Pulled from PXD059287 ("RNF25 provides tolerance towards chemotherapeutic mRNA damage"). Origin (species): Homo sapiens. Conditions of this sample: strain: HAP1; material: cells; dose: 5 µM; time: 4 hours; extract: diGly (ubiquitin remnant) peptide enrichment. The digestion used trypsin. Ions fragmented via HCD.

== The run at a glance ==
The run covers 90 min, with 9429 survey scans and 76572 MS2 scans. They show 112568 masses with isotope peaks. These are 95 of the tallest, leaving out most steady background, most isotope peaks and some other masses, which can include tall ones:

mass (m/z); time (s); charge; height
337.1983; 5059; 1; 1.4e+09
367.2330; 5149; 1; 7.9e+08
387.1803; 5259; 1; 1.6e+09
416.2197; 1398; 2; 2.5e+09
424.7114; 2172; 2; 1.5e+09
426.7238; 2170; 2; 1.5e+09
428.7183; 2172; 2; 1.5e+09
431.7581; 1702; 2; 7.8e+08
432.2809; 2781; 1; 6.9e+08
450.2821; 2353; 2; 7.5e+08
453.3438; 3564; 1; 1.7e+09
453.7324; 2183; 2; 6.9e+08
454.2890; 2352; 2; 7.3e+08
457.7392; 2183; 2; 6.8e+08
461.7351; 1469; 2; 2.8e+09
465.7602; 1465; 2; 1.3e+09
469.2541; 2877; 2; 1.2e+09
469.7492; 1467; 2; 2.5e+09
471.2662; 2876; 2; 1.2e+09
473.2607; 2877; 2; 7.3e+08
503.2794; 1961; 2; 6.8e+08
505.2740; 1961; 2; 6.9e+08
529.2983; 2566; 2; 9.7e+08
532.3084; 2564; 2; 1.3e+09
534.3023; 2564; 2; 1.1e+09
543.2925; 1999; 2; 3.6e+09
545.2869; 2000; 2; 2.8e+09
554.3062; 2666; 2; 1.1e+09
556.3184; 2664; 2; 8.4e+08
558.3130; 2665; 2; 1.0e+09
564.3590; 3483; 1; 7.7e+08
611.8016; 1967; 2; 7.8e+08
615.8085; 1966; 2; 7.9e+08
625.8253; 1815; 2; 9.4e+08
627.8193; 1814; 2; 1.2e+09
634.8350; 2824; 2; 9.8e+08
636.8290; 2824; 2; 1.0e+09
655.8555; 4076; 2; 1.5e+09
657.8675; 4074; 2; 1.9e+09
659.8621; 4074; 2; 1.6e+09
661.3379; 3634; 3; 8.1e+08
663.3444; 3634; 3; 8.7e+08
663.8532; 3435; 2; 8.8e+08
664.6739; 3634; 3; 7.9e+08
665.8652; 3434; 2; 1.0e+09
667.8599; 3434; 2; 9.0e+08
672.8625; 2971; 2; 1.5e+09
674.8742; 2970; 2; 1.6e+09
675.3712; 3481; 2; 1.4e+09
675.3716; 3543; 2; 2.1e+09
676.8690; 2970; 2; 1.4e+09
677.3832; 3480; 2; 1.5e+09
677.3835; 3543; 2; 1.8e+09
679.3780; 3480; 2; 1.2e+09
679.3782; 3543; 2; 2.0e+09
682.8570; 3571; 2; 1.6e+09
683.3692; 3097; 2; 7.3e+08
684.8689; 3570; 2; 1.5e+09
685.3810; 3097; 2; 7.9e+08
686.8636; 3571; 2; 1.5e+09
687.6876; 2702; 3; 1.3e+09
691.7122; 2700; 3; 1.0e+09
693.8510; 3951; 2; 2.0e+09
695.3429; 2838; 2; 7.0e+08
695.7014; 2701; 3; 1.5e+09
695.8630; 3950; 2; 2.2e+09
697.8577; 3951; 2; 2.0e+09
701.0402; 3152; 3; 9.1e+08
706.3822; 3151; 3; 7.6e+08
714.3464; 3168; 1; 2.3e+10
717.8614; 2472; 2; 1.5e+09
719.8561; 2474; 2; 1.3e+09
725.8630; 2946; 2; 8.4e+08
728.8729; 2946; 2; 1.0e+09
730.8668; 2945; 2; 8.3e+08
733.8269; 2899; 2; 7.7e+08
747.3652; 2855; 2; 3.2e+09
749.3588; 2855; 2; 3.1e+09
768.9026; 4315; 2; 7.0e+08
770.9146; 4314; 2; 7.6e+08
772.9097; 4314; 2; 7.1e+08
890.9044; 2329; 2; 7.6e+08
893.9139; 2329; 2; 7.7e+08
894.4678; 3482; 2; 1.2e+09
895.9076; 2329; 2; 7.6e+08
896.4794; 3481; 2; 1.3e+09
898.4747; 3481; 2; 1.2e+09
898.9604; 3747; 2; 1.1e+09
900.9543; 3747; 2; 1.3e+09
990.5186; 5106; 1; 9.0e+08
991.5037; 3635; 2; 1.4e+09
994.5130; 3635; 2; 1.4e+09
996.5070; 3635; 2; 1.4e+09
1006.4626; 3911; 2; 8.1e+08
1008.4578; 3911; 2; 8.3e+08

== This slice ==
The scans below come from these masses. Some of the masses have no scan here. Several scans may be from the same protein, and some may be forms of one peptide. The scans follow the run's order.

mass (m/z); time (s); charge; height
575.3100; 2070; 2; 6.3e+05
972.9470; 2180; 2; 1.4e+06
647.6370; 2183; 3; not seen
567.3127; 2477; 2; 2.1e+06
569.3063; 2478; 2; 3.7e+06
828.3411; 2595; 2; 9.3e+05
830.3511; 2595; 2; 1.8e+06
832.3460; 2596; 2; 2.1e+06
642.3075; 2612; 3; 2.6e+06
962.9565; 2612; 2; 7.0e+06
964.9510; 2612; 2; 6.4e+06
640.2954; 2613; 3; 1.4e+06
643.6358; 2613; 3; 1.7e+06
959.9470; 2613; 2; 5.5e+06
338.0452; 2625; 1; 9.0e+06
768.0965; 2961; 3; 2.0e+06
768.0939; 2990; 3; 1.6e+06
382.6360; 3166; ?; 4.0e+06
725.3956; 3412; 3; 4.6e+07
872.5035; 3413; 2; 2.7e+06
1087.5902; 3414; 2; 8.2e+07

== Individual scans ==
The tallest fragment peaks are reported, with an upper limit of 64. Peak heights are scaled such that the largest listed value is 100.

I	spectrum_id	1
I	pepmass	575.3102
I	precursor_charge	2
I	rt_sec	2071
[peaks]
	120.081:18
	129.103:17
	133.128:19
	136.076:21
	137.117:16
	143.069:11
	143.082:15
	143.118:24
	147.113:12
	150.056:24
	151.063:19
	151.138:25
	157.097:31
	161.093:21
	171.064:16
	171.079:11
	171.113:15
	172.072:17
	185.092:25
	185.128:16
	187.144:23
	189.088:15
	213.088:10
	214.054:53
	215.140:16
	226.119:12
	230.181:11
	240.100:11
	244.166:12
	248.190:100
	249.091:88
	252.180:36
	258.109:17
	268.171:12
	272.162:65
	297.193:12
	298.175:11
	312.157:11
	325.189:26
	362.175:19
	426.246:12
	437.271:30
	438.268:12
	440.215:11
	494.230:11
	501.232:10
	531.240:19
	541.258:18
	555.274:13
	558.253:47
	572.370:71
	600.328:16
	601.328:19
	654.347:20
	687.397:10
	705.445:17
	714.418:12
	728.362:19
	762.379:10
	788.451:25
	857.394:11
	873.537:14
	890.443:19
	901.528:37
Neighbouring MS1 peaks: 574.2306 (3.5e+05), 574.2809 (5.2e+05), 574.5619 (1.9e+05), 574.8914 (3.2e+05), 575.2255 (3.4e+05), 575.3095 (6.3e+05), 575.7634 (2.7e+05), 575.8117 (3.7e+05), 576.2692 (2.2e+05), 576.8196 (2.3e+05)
Peaks accounted for:
mz,ion
133.13,y1-H2O
151.14,y1
185.09,b2-CH4SO
226.12,internal PGA
230.18,y2-H2O
248.19,y2
249.09,b2
298.18,b3-CH4SO
325.19,internal PGAV
362.18,b3
572.37,y6
687.40,y7
788.45,y8
901.53,y9
Likeliest peptide: TM[+15.9949]LTDPGAVPK[+4.0251]
Est. probability: 99%

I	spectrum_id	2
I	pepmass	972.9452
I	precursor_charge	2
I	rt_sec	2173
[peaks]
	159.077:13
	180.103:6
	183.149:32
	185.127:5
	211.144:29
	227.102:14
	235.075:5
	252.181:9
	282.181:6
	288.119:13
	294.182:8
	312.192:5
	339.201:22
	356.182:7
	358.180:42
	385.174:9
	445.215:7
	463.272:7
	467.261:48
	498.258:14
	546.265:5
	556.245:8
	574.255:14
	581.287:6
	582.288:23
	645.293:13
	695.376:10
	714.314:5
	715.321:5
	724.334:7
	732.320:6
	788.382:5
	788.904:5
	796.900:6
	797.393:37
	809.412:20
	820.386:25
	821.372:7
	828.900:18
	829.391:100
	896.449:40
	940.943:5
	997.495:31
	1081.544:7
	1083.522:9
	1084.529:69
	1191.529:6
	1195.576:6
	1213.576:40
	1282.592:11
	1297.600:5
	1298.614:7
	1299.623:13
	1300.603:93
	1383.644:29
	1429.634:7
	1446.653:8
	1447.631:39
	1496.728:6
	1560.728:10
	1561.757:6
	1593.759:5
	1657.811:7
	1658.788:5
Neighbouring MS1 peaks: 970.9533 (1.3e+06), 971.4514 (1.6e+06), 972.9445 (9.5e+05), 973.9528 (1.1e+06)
Peaks accounted for:
mz,ion
159.08,b2
183.15,internal PL-CO
185.13,y1
211.14,internal PL
227.10,internal EP
235.08,internal M[+15.9949]S
282.18,y2
288.12,b3
339.20,y3
358.18,internal PLM[+15.9949]
385.17,b4
445.22,internal PLM[+15.9949]S
467.26,y4
498.26,b5
574.26,internal PLM[+15.9949]SE
582.29,y5
645.29,b6
695.38,y6
714.31,b7-H2O
715.32,y13-H2O++
732.32,b7
797.39,y15-CH4SO++
809.41,y7
820.39,y15-H2O++
829.39,y15++
896.45,y8
940.94,p-CH4SO++
997.50,y9
1084.53,y10
1213.58,y11
1282.59,y12-H2O
1300.60,y12
1383.64,y13-CH4SO
1429.63,y13-H2O
1447.63,y13
1496.73,y14-CH4SO
1560.73,y14
Likeliest peptide: TGEPLM[+15.9949]SESTSNIDQGPR[+10.0083]
Est. probability: 99%

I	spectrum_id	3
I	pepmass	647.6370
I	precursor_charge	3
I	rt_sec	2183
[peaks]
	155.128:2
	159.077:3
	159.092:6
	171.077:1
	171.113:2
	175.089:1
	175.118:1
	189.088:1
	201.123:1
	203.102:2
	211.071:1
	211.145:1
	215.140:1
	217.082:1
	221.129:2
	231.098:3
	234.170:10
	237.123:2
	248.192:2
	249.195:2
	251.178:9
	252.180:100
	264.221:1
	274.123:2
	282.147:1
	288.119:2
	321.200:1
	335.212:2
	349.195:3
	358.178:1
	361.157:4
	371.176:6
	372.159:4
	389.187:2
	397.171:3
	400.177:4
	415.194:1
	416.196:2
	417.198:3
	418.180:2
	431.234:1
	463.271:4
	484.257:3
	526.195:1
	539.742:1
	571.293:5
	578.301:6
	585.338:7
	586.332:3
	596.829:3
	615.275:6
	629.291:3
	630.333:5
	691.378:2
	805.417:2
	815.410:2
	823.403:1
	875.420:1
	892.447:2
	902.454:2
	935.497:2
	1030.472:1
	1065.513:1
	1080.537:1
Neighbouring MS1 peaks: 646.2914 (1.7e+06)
Against scan 2, this peptide measures about 3.99 Da lighter. Recurring here: that scan's b2 and b3. Shifted by that mass: that scan's y3 to 335.21, y4 to 463.27, y5 to 578.30, y6 to 691.38, y7 to 805.42.
Peaks accounted for:
mz,ion
159.08,b2
288.12,b3
335.21,y3
463.27,y4
578.30,y5
691.38,y6
805.42,y7
875.42,y8-NH3
892.45,y8
1080.54,y10
Likeliest peptide: TGEPLM[+15.9949]SESTSNIDQGPR[+6.0201]
Est. probability: 90%

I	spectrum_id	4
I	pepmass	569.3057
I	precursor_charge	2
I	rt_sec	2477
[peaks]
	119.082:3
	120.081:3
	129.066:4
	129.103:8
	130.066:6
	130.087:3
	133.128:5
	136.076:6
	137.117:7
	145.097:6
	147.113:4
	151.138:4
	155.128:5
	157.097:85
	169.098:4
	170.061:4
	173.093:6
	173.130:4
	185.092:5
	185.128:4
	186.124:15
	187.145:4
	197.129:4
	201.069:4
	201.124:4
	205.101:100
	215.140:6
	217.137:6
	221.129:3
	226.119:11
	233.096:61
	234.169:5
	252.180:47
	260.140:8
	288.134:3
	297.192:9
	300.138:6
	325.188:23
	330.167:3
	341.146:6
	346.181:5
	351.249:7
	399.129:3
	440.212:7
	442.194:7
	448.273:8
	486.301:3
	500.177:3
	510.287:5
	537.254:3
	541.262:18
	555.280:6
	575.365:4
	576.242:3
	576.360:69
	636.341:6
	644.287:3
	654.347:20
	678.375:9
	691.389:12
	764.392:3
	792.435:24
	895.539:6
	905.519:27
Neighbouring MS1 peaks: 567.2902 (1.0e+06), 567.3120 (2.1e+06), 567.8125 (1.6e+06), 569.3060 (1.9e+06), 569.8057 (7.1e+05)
Peaks accounted for:
mz,ion
129.07,internal GA
137.12,y1-H2O
155.13,y1
187.15,internal LT-CO
197.13,internal VP
205.10,a2
215.14,internal LT
226.12,internal PGA
233.10,b2
234.17,y2-H2O
252.18,y2
325.19,internal PGAV
330.17,internal LTD
341.15,internal DPGA
346.18,b3
351.25,y3
576.36,y6
691.39,y7
792.44,y8
905.52,y9
Likeliest peptide: TMLTDPGAVPK[+8.0142]
Est. probability: 99%

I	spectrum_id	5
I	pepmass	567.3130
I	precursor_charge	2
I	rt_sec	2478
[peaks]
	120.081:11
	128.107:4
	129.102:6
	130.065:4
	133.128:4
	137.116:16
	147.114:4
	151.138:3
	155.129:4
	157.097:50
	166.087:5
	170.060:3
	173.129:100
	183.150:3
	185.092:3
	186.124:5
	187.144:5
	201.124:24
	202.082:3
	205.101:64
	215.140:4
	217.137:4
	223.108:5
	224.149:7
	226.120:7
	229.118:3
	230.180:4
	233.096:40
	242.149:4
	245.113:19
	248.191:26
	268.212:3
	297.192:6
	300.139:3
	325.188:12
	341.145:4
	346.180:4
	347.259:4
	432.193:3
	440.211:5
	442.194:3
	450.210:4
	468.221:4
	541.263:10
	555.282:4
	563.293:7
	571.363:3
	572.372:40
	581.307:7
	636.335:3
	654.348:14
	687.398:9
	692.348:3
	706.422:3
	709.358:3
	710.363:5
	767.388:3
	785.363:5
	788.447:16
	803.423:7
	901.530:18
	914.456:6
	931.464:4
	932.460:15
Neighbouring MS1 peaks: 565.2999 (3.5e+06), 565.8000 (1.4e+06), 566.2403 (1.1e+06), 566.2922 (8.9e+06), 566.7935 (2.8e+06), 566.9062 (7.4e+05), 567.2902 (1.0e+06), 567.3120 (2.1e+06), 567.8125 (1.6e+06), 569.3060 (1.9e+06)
Against scan 1, the neutral mass is about 15.99 Da lighter. Shared peaks include that scan's y1, y2, y6, y7, y8 and y9. Shifted by that mass: scan 1's b2 to 233.10, b3 to 346.18.
Peaks accounted for:
mz,ion
133.13,y1-H2O
151.14,y1
205.10,a2
226.12,internal PGA
230.18,y2-H2O
233.10,b2
248.19,y2
325.19,internal PGAV
341.15,internal DPGA
346.18,b3
347.26,y3
572.37,y6
687.40,y7
788.45,y8
901.53,y9
Likeliest peptide: TMLTDPGAVPK[+4.0251]
Est. probability: 99%

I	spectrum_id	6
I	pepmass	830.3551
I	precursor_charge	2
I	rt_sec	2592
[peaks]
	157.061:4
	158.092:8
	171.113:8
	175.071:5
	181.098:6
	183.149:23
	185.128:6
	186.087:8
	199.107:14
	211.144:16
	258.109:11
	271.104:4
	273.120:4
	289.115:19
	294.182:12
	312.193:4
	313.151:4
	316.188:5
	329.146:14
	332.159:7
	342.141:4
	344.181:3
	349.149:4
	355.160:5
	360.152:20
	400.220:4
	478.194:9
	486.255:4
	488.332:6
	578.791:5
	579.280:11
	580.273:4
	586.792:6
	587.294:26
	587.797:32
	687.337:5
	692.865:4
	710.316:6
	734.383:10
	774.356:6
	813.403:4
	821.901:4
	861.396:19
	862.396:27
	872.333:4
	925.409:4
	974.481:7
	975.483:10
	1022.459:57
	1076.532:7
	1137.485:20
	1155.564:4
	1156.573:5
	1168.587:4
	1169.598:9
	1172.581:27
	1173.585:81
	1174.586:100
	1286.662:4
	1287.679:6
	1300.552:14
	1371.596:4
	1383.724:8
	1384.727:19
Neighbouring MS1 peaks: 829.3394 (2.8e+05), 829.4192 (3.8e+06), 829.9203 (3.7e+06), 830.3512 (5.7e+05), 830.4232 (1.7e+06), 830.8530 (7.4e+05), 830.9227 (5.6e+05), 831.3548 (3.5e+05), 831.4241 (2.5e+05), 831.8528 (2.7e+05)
Peaks accounted for:
mz,ion
157.06,b2-H2O
175.07,b2
271.10,b3-H2O
273.12,internal SNA
289.12,b3
313.15,internal PSQ
332.16,a4
342.14,b4-H2O
349.15,internal NAY
360.15,b4
579.28,y4
710.32,y5
925.41,y7
1022.46,y8
1137.49,y9
1300.55,y10
1371.60,y11
Likeliest peptide: SSNAYDPSQMC[+125.0477]AEK[+4.0251]
Est. probability: 90%

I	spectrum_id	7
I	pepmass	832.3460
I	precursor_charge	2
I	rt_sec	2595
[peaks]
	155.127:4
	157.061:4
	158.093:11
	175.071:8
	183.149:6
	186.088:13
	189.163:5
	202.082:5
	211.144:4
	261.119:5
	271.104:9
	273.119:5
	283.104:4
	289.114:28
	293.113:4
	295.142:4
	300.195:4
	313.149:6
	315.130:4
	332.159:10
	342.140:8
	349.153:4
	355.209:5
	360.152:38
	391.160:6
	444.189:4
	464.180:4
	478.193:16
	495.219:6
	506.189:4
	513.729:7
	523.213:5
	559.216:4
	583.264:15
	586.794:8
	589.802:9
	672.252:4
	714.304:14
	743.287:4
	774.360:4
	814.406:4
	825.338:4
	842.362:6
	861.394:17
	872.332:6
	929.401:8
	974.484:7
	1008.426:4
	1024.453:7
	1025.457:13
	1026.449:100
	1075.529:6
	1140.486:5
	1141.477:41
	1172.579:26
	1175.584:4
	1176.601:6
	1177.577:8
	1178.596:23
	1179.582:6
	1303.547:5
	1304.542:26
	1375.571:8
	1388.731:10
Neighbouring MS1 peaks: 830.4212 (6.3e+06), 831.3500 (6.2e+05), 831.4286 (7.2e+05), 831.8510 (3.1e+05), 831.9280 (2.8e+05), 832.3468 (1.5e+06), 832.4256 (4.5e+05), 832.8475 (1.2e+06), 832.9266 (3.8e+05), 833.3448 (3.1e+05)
Against scan 6, this peptide measures about 3.98 Da heavier. Shared peaks include that scan's b2, b3 and b4. Shifted by that mass: that scan's y4 to 583.26, y5 to 714.30, y7 to 929.40, y8 to 1026.45, y9 to 1141.48.
Peaks accounted for:
mz,ion
155.13,y1
157.06,b2-H2O
158.09,internal NA-CO
175.07,b2
186.09,internal NA
202.08,internal SN
261.12,a3
271.10,b3-H2O
273.12,internal SNA
289.11,b3
295.14,internal PSQ-H2O
313.15,internal PSQ
332.16,a4
342.14,b4-H2O
349.15,internal NAY
355.21,y3
360.15,b4
444.19,internal PSQM
464.18,internal NAYD
495.22,a5
506.19,b5-NH3
513.73,y8++
523.21,b5
583.26,y4
672.25,internal PSQMC[+125.0477]
714.30,y5
743.29,internal PSQMC[+125.0477]A
825.34,y6-NH3
842.36,y6
929.40,y7
1026.45,y8
1141.48,y9
1304.54,y10
1375.57,y11
Likeliest peptide: SSNAYDPSQMC[+125.0477]AEK[+8.0142]
Est. probability: 90%

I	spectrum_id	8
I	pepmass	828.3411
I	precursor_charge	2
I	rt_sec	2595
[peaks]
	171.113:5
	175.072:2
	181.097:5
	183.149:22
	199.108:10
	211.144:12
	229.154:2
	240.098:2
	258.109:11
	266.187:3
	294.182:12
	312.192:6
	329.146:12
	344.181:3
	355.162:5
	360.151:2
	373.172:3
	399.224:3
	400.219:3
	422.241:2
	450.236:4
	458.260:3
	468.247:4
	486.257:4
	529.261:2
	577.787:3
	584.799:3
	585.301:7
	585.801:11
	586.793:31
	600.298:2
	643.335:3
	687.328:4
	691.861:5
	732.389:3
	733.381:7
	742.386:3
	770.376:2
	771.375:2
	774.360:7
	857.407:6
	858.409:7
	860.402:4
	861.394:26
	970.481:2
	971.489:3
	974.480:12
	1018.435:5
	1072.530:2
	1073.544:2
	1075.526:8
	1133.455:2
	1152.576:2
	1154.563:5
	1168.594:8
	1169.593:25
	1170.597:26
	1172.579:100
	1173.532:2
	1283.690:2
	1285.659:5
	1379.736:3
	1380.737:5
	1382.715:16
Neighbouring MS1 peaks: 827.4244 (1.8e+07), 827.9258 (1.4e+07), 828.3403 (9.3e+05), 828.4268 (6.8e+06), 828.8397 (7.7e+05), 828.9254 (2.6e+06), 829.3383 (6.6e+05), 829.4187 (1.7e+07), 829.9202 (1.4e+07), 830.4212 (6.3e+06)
Against scan 6, the neutral mass is about 4.03 Da lighter. The peaks in common include that scan's b2 and b4. Moved by the same mass: scan 6's y8 to 1018.44, y9 to 1133.46.
Peaks accounted for:
mz,ion
175.07,b2
360.15,b4
1018.44,y8
1133.46,y9
Likeliest peptide: SSNAYDPSQMC[+125.0477]AEK
Est. probability: 90%

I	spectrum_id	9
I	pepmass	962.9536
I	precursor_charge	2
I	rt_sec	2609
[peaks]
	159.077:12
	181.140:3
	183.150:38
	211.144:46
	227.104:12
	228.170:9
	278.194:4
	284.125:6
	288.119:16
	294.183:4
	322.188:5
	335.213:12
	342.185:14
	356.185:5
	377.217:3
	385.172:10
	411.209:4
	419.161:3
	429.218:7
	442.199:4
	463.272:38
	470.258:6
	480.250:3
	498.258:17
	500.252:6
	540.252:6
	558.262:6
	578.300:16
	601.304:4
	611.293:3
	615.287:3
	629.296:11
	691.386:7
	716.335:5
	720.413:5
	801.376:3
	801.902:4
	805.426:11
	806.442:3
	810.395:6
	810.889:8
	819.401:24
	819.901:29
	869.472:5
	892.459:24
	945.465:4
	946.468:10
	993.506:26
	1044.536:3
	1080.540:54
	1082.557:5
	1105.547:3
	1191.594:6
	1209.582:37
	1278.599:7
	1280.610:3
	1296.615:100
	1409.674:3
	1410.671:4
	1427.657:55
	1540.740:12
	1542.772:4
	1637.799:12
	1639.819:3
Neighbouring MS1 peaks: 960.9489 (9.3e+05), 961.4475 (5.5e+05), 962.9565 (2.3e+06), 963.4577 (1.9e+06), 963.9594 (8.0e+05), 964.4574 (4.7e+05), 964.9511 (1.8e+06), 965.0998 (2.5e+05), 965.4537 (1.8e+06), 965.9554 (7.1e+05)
Against scan 3, the neutral mass is about 16.00 Da lighter. The peaks in common include that scan's b3, y3, y4, y5, y6, y7, y8 and y10.
Peaks accounted for:
mz,ion
159.08,b2
181.14,y1
183.15,internal PL-CO
211.14,internal PL
227.10,internal EP
278.19,y2
284.13,internal GEP
288.12,b3
335.21,y3
342.19,internal PLM
385.17,b4
429.22,internal PLMS
463.27,y4
470.26,a5
480.25,b5-H2O
498.26,b5
558.26,internal PLMSE
578.30,y5
601.30,a6
611.29,b6-H2O
629.30,b6
691.39,y6
716.34,b7
805.43,y7
810.40,y15-H2O++
810.89,y15-NH3++
819.40,y15++
819.90,y15++ iso1
892.46,y8
993.51,y9
1080.54,y10
1209.58,y11
1278.60,y12-H2O
1296.62,y12
1427.66,y13
1540.74,y14
1637.80,y15
Likeliest peptide: TGEPLMSESTSNIDQGPR[+6.0201]
Est. probability: 99%

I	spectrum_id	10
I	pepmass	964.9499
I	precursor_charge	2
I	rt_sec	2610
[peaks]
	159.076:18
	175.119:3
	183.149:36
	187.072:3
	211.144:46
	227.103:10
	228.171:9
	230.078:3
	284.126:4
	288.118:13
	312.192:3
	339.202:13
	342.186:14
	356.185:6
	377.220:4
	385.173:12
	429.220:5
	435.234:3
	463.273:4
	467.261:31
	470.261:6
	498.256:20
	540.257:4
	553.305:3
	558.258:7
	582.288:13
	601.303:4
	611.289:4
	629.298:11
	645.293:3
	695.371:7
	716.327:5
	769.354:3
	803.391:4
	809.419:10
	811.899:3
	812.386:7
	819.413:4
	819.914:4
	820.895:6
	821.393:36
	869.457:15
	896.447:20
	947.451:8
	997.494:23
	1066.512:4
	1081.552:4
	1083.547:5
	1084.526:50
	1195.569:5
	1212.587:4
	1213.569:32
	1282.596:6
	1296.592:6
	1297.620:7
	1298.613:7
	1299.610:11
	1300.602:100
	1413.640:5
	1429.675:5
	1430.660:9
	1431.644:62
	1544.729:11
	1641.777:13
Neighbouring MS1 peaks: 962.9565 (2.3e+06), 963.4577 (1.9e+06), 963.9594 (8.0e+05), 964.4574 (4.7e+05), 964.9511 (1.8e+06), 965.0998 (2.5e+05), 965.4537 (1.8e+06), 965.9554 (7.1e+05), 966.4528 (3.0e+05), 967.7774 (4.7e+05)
Relative to scan 2, the neutral mass is about 15.99 Da lighter. Recurring here: that scan's y5, y6, y7, y8, y9, y10, y11 and y12. Moved by the same mass, divided by the ion's charge: scan 2's b6 to 629.30, b7 to 716.33, y13 to 1431.64, y14 to 1544.73, y15++ to 821.39.
Peaks accounted for:
mz,ion
159.08,b2
183.15,internal PL-CO
187.07,internal GE
211.14,internal PL
227.10,internal EP
284.13,internal GEP
288.12,b3
339.20,y3
342.19,internal PLM
385.17,b4
429.22,internal PLMS
467.26,y4
470.26,a5
498.26,b5
558.26,internal PLMSE
582.29,y5
601.30,a6
611.29,b6-H2O
629.30,b6
645.29,internal PLMSES
695.37,y6
716.33,b7
809.42,y7
812.39,y15-H2O++
821.39,y15++
896.45,y8
997.49,y9
1066.51,y10-H2O
1084.53,y10
1195.57,y11-H2O
1213.57,y11
1282.60,y12-H2O
1300.60,y12
1413.64,y13-H2O
1431.64,y13
1544.73,y14
1641.78,y15
Likeliest peptide: TGEPLMSESTSNIDQGPR[+10.0083]
Est. probability: 99%

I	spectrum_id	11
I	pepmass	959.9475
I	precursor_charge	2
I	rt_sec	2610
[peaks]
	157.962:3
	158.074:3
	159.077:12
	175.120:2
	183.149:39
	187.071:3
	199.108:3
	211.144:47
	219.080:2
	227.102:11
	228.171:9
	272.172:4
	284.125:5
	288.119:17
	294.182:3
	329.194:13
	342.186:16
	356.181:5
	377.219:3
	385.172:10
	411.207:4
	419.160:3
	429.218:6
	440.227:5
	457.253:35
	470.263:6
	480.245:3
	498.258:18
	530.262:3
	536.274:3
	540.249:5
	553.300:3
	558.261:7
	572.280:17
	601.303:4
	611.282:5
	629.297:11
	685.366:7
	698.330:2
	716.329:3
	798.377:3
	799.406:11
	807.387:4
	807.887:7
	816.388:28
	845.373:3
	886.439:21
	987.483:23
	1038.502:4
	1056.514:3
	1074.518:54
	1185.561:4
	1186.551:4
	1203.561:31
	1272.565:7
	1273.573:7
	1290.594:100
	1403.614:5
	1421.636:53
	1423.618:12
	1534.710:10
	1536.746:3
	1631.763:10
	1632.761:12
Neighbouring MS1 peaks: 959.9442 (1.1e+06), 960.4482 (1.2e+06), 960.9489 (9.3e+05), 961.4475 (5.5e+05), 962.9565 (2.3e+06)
Relative to scan 9, this peptide measures about 6.01 Da lighter. Recurring here: scan 9's b2, b3, b4, b5, b6 and b7. Moved by the same mass: that scan's y3 to 329.19, y4 to 457.25, y5 to 572.28, y6 to 685.37, y7 to 799.41.
Peaks accounted for:
mz,ion
159.08,b2
175.12,y1
183.15,internal PL-CO
187.07,internal GE
199.11,internal EP-CO
211.14,internal PL
219.08,internal MS
227.10,internal EP
272.17,y2
284.13,internal GEP
288.12,b3
329.19,y3
342.19,internal PLM
385.17,b4
429.22,internal PLMS
440.23,y4-NH3
457.25,y4
470.26,a5
480.25,b5-H2O
498.26,b5
558.26,internal PLMSE
572.28,y5
601.30,a6
611.28,b6-H2O
629.30,b6
685.37,y6
716.33,b7
799.41,y7
807.39,y15-H2O++
807.89,y15-H2O++ iso1
816.39,y15++
845.37,b8
886.44,y8
987.48,y9
1056.51,y10-H2O
1074.52,y10
1185.56,y11-H2O
1203.56,y11
1273.57,y12-NH3
1290.59,y12
1403.61,y13-H2O
1421.64,y13
1534.71,y14
1631.76,y15
1632.76,y15 iso1
Likeliest peptide: TGEPLMSESTSNIDQGPR
Est. probability: 99%

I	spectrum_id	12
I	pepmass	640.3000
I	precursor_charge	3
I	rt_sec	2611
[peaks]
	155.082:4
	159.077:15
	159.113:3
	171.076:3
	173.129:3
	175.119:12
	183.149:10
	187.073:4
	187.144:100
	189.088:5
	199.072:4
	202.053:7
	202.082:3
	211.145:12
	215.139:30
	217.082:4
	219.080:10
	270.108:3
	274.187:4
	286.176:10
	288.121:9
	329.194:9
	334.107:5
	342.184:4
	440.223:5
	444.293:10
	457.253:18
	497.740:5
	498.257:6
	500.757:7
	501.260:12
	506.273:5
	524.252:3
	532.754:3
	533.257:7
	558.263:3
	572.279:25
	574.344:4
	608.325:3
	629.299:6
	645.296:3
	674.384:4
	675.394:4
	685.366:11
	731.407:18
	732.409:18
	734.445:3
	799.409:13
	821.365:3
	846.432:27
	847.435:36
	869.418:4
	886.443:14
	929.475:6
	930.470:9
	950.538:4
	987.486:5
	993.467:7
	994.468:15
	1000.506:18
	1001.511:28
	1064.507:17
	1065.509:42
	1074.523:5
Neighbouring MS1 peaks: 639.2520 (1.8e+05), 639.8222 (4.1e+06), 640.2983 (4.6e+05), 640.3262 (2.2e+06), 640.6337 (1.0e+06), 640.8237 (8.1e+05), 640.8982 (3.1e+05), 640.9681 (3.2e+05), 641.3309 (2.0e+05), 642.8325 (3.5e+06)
The same neutral mass as scan 11, in a different charge state and at about the same time. Shared peaks include that scan's y3, y4, y5, y6, y7, y8, y9 and y10.
Peaks accounted for:
mz,ion
159.08,b2
175.12,y1
270.11,b3-H2O
288.12,b3
329.19,y3
342.18,internal PLM
440.22,y4-NH3
457.25,y4
498.26,b5
558.26,internal PLMSE
572.28,y5
629.30,b6
645.30,internal PLMSES
685.37,y6
799.41,y7
869.42,y8-NH3
886.44,y8
987.49,y9
1074.52,y10
Likeliest peptide: TGEPLMSESTSNIDQGPR
Est. probability: 99%

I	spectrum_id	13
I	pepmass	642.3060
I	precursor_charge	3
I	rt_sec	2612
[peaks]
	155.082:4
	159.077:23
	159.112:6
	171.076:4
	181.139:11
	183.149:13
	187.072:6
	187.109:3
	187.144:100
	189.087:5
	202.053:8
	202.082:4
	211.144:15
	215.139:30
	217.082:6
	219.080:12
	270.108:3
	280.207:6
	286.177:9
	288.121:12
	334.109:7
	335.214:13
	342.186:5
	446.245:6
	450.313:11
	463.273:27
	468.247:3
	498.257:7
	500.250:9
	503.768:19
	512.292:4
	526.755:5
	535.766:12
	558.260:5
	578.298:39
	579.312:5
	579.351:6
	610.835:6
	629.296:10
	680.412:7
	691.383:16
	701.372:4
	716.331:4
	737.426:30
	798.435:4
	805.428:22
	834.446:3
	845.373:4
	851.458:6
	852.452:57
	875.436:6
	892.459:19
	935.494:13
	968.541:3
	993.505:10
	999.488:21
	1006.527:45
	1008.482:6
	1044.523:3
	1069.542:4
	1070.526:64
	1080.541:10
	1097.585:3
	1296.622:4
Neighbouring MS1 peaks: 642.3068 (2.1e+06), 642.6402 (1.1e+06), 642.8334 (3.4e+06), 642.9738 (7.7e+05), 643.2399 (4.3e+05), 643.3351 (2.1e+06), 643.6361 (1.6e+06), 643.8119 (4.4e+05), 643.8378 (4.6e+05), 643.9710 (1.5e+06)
The same neutral mass as scan 9, at another charge and at about the same time. Shared peaks include scan 9's y4, y5, y6, y7, y8, y9, y10 and y12.
Peaks accounted for:
mz,ion
159.08,b2
181.14,y1
270.11,b3-H2O
288.12,b3
335.21,y3
342.19,internal PLM
446.25,y4-NH3
463.27,y4
498.26,b5
558.26,internal PLMSE
578.30,y5
629.30,b6
691.38,y6
716.33,b7
805.43,y7
845.37,b8
875.44,y8-NH3
892.46,y8
993.51,y9
1080.54,y10
1296.62,y12
Likeliest peptide: TGEPLMSESTSNIDQGPR[+6.0201]
Est. probability: 99%

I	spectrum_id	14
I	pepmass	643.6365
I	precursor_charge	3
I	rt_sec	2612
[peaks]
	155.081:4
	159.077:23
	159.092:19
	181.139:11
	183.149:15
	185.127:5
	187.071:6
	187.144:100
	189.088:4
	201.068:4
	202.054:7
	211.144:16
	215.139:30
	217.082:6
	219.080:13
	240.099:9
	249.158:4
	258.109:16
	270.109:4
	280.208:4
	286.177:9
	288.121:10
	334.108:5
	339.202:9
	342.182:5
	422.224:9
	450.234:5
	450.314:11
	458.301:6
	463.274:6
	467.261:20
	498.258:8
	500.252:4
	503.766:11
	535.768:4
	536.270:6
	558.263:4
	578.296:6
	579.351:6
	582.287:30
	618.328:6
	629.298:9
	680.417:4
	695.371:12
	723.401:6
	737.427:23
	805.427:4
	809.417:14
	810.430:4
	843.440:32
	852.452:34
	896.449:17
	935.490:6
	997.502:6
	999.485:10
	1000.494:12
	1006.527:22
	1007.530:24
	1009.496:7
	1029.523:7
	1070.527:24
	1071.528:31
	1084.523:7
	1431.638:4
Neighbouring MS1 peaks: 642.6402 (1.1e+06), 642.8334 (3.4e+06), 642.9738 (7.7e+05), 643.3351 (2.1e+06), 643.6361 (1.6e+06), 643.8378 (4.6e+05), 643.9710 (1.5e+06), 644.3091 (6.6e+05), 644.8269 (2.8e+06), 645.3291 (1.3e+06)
The same neutral mass as scan 10, in a different charge state and at about the same time. Shared peaks include that scan's y4, y5, y6, y7, y8, y9, y10 and y13.
Peaks accounted for:
mz,ion
159.08,b2
185.13,y1
270.11,b3-H2O
288.12,b3
339.20,y3
450.23,y4-NH3
467.26,y4
498.26,b5
558.26,internal PLMSE
582.29,y5
629.30,b6
695.37,y6
809.42,y7
896.45,y8
997.50,y9
1084.52,y10
1431.64,y13
Likeliest peptide: TGEPLMSESTSNIDQGPR[+10.0083]
Est. probability: 99%

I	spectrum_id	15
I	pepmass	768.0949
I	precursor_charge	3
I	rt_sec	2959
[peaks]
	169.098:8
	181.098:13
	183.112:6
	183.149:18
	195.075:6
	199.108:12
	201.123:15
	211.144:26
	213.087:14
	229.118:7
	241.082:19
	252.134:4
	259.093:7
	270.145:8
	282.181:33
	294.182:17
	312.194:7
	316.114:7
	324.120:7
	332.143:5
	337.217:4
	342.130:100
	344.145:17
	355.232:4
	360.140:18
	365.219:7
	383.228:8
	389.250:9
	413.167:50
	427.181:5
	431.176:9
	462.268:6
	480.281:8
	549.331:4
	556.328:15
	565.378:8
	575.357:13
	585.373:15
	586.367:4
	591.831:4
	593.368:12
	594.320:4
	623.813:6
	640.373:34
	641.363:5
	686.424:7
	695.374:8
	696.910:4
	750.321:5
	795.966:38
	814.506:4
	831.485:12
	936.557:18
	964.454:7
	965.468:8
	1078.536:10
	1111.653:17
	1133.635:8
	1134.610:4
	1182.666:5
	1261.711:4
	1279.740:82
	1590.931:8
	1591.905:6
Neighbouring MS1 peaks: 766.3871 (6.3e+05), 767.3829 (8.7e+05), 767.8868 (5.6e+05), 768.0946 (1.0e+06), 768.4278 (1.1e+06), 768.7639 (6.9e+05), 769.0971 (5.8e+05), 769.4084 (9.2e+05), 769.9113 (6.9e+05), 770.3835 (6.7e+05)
Peaks accounted for:
mz,ion
169.10,internal AP
181.10,internal PT-H2O
183.15,internal PL-CO
199.11,internal PT
211.14,internal PL
241.08,b2-H2O
252.13,internal TAP-H2O
259.09,b2
270.15,internal TAP
282.18,internal APL
294.18,internal PTI-H2O
312.19,internal PTI
332.14,a3
342.13,b3-H2O
360.14,b3
383.23,internal TAPL
389.25,y2
413.17,b4-H2O
431.18,b4
480.28,internal PLAPT
556.33,y9++
585.37,y4
593.37,internal PLAPTI
640.37,y11++
686.42,y5
696.91,y12++
795.97,y14++
814.51,y6
831.49,y15++
936.56,y17++
1111.65,y9
1182.67,y10
1261.71,y11-H2O
1279.74,y11
1590.93,y14
Likeliest peptide: [+42.0106]-SETAPLAPTIPAPAEKTPVK[+114.0429]K
Est. probability: 85%
Also possible: [+42.0106]-SETAPLAPTIPAPAEKTPVKK[+114.0429] [10%]
The peaks do not settle the modification site.

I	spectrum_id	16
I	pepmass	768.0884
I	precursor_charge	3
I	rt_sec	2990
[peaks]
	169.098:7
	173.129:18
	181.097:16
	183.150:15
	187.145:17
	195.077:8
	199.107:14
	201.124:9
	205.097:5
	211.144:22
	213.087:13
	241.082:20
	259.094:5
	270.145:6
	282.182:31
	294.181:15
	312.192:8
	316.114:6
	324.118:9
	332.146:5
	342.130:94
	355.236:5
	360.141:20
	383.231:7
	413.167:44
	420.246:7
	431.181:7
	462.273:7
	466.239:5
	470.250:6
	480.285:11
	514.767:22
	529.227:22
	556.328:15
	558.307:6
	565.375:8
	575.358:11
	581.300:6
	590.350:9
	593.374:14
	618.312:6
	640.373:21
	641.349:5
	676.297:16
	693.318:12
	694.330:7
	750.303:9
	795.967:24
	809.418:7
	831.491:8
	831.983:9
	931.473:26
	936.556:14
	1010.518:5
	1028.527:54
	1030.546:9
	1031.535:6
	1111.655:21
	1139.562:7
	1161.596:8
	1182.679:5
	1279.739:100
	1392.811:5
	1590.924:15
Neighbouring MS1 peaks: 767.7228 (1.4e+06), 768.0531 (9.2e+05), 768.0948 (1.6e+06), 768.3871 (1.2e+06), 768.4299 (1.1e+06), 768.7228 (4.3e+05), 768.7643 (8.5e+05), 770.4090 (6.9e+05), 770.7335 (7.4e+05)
The same precursor as scan 15. Shared peaks include that scan's y9++, y10, y11, y11++, y14, y14++, y15++ and y17++.
Peaks accounted for:
mz,ion
169.10,internal AP
181.10,internal PT-H2O
183.15,internal PL-CO
199.11,internal PT
211.14,internal PL
241.08,b2-H2O
259.09,b2
270.15,internal TAP
282.18,internal APL
294.18,internal PTI-H2O
312.19,internal PTI
332.15,a3
342.13,b3-H2O
360.14,b3
383.23,internal TAPL
413.17,b4-H2O
431.18,b4
480.29,internal PLAPT
556.33,y9++
640.37,y11++
795.97,y14++
831.49,y15++
936.56,y17++
1111.66,y9
1182.68,y10
1279.74,y11
1392.81,y12
1590.92,y14
Likeliest peptide: [+42.0106]-SETAPLAPTIPAPAEKTPVK[+114.0429]K
Est. probability: 65%
Also possible: [+42.0106]-SETAPLAPTIPAPAEK[+114.0429]TPVKK [15%]; [+42.0106]-SETAPLAPTIPAPAEKTPVKK[+114.0429] [10%]
The peaks do not settle the modification site.

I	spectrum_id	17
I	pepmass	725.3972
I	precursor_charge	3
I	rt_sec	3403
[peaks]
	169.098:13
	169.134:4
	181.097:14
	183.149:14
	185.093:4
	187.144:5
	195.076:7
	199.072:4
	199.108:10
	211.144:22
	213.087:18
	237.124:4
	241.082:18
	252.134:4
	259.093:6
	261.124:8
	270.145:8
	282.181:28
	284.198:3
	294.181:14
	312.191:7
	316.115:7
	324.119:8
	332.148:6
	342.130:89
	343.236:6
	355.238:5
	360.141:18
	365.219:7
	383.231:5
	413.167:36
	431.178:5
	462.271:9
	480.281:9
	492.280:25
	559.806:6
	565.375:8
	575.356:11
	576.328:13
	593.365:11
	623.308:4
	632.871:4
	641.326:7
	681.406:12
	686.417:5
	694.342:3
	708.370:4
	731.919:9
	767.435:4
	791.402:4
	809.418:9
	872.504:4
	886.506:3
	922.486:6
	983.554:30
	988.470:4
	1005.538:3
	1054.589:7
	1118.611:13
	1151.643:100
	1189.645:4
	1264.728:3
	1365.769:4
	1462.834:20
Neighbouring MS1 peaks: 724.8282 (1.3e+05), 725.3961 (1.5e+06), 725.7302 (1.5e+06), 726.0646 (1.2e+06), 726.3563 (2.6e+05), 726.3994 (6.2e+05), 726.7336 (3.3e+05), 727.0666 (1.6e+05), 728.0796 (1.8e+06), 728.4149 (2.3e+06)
Compared with scan 15, the neutral mass is about 128.09 Da lighter. Shared peaks include scan 15's b2, b3 and b4. Moved by the same mass, divided by the ion's charge: that scan's y6 to 686.42 (y5 here), y9 to 983.55 (y8 here), y9++ to 492.28 (y8++ here), y10 to 1054.59 (y9 here), y11 to 1151.64 (y10 here).
Peaks accounted for:
mz,ion
169.10,internal AP
181.10,internal PT-H2O
183.15,internal PL-CO
199.11,internal PT
211.14,internal PL
241.08,b2-H2O
252.13,internal TAP-H2O
259.09,b2
270.15,internal TAP
282.18,internal APL
294.18,internal PTI-H2O
312.19,internal PTI
332.15,a3
342.13,b3-H2O
343.24,y3
360.14,b3
383.23,internal TAPL
413.17,b4-H2O
431.18,b4
480.28,internal PLAPT
492.28,y8++
576.33,y10++
593.37,internal PLAPTI
623.31,b6-H2O
632.87,y11++
641.33,b6
686.42,y5
694.34,b7-H2O
708.37,internal PAPAEK[+114.0429]
731.92,y13++
767.44,y14++
791.40,b8-H2O
809.42,b8
872.50,y16++
886.51,y7
983.55,y8
1005.54,b10-H2O
1054.59,y9
1151.64,y10
1264.73,y11
1365.77,y12
1462.83,y13
Likeliest peptide: [+42.0106]-SETAPLAPTIPAPAEK[+114.0429]TPVK
Est. probability: 95%

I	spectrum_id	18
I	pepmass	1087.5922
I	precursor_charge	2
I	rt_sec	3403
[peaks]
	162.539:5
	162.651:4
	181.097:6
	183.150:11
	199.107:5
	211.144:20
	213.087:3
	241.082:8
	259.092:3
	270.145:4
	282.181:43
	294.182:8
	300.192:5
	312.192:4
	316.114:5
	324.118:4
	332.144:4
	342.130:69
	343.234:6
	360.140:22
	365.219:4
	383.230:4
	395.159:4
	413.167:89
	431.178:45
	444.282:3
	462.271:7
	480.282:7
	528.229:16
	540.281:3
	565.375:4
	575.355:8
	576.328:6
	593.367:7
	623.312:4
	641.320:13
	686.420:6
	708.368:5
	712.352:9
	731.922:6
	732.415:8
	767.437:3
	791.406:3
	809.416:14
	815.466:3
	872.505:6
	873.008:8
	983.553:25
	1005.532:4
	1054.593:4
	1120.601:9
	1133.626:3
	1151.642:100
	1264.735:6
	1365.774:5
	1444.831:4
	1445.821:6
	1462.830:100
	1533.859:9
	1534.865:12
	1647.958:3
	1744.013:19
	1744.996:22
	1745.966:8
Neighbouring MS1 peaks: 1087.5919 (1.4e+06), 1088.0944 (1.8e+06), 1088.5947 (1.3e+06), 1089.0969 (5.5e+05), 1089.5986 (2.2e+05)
The same neutral mass as scan 17, at another charge and at about the same time. Shared peaks include that scan's y10, y10++, y11, y12, y13, y13++, y14++ and y16++.
Peaks accounted for:
mz,ion
181.10,internal PT-H2O
183.15,internal PL-CO
199.11,internal PT
211.14,internal PL
241.08,b2-H2O
259.09,b2
270.15,internal TAP
282.18,internal APL
294.18,internal PTI-H2O
312.19,internal PTI
332.14,a3
342.13,b3-H2O
343.23,y3
360.14,b3
383.23,internal TAPL
413.17,b4-H2O
431.18,b4
444.28,y4
480.28,internal PLAPT
528.23,b5
540.28,internal PAEK[+114.0429]
576.33,y10++
593.37,internal PLAPTI
623.31,b6-H2O
641.32,b6
686.42,y5
708.37,internal PAPAEK[+114.0429]
712.35,b7
731.92,y13++
767.44,y14++
809.42,b8
815.47,y6
872.51,y16++
873.01,y16++ iso1
983.55,y8
1005.53,b10-H2O
1054.59,y9
1120.60,b11
1133.63,y10-H2O
1151.64,y10
1264.74,y11
1365.77,y12
1444.83,y13-H2O
1445.82,y13-NH3
1462.83,y13
1533.86,y14
1534.87,y14 iso1
1744.01,y16
Likeliest peptide: [+42.0106]-SETAPLAPTIPAPAEK[+114.0429]TPVK
Est. probability: 99%

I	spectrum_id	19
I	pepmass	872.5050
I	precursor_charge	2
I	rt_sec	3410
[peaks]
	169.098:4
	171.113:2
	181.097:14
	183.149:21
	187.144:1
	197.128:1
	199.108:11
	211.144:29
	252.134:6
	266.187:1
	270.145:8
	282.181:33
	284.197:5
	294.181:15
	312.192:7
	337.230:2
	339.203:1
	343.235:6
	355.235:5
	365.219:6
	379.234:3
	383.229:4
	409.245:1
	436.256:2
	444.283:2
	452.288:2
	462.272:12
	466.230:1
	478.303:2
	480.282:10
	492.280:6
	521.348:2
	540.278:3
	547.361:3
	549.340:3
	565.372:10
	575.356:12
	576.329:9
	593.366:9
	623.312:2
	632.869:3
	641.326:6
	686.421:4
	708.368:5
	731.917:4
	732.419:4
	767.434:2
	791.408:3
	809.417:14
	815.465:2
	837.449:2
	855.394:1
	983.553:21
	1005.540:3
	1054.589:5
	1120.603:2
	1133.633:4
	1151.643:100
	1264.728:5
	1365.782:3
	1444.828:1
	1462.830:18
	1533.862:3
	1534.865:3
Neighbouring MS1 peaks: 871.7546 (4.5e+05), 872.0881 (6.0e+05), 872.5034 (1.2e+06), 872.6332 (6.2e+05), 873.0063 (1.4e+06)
Against scan 17, the neutral mass is about 430.17 Da lighter. The two peak together, so the shorter may have broken off the longer in the ion source. The peaks in common include that scan's y10, y10++, y11, y11++, y12, y13, y13++ and y14++. Moved by the same mass: scan 17's b8 to 379.23 (b4 here).
Peaks accounted for:
mz,ion
169.10,internal AP
171.11,internal PT-CO
181.10,internal PT-H2O
183.15,a2
197.13,internal PV
199.11,internal PT
211.14,b2
252.13,internal APT-H2O
270.15,internal APT
282.18,b3
294.18,internal PTI-H2O
312.19,internal PTI
343.24,y3
379.23,b4
383.23,internal LAPT
409.25,internal PTIP
444.28,y4
452.29,a5
462.27,b5-H2O
466.23,internal PAPAE
480.28,b5
492.28,y8++
540.28,internal PAEK[+114.0429]
565.37,a6
575.36,b6-H2O
576.33,y10++
593.37,b6
632.87,y11++
641.33,internal PAEK[+114.0429]T
686.42,y5
708.37,internal PAPAEK[+114.0429]
731.92,y13++
732.42,y13++ iso1
767.43,y14++
815.47,y6
983.55,y8
1054.59,y9
1133.63,y10-H2O
1151.64,y10
1264.73,y11
1365.78,y12
1444.83,y13-H2O
1462.83,y13
1533.86,y14
1534.87,y14 iso1
Likeliest peptide: PLAPTIPAPAEK[+114.0429]TPVK
Est. probability: 99%

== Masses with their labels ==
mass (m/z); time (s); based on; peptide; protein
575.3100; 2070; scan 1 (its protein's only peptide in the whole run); TM[+15.9949]LTDPGAVPK[+4.0251]; ZDHHC7 (rests on one peptide)
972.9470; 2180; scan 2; TGEPLM[+15.9949]SESTSNIDQGPR[+10.0083]; BAZ1A
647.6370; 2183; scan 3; TGEPLM[+15.9949]SESTSNIDQGPR[+6.0201]; BAZ1A
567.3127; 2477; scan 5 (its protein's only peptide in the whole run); TMLTDPGAVPK[+4.0251]; ZDHHC7 (rests on one peptide)
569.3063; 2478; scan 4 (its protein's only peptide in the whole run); TMLTDPGAVPK[+8.0142]; ZDHHC7 (rests on one peptide)
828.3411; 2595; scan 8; SSNAYDPSQMC[+125.0477]AEK; BAZ1A
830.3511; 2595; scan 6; SSNAYDPSQMC[+125.0477]AEK[+4.0251]; BAZ1A
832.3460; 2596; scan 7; SSNAYDPSQMC[+125.0477]AEK[+8.0142]; BAZ1A
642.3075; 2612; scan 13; TGEPLMSESTSNIDQGPR[+6.0201]; BAZ1A
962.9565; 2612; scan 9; TGEPLMSESTSNIDQGPR[+6.0201]; BAZ1A
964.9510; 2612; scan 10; TGEPLMSESTSNIDQGPR[+10.0083]; BAZ1A
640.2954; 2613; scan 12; TGEPLMSESTSNIDQGPR; BAZ1A
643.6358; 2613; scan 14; TGEPLMSESTSNIDQGPR[+10.0083]; BAZ1A
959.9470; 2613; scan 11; TGEPLMSESTSNIDQGPR; BAZ1A
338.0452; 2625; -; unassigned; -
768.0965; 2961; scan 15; [+42.0106]-SETAPLAPTIPAPAEKTPVK[+114.0429]K (site uncertain); H1-3
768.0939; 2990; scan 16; [+42.0106]-SETAPLAPTIPAPAEKTPVK[+114.0429]K (site uncertain); H1-3
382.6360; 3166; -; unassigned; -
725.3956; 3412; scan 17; [+42.0106]-SETAPLAPTIPAPAEK[+114.0429]TPVK; H1-3
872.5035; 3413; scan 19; PLAPTIPAPAEK[+114.0429]TPVK; H1-3
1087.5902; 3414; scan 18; [+42.0106]-SETAPLAPTIPAPAEK[+114.0429]TPVK; H1-3

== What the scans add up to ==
- Scans 2, 3, 6, 7, 8, 9, 10, 11, 12, 13 and 14: 2 peptides of Bromodomain adjacent to zinc finger domain protein 1A (BAZ1A, Q9NRL2). These scans cover residues 859-876 and 960-973 of its 1556 residues.
- Scans 15, 16, 17, 18 and 19: 3 peptides of Histone H1.3 (H1-3, P16402). These scans cover residues 2-22 of its 221 residues.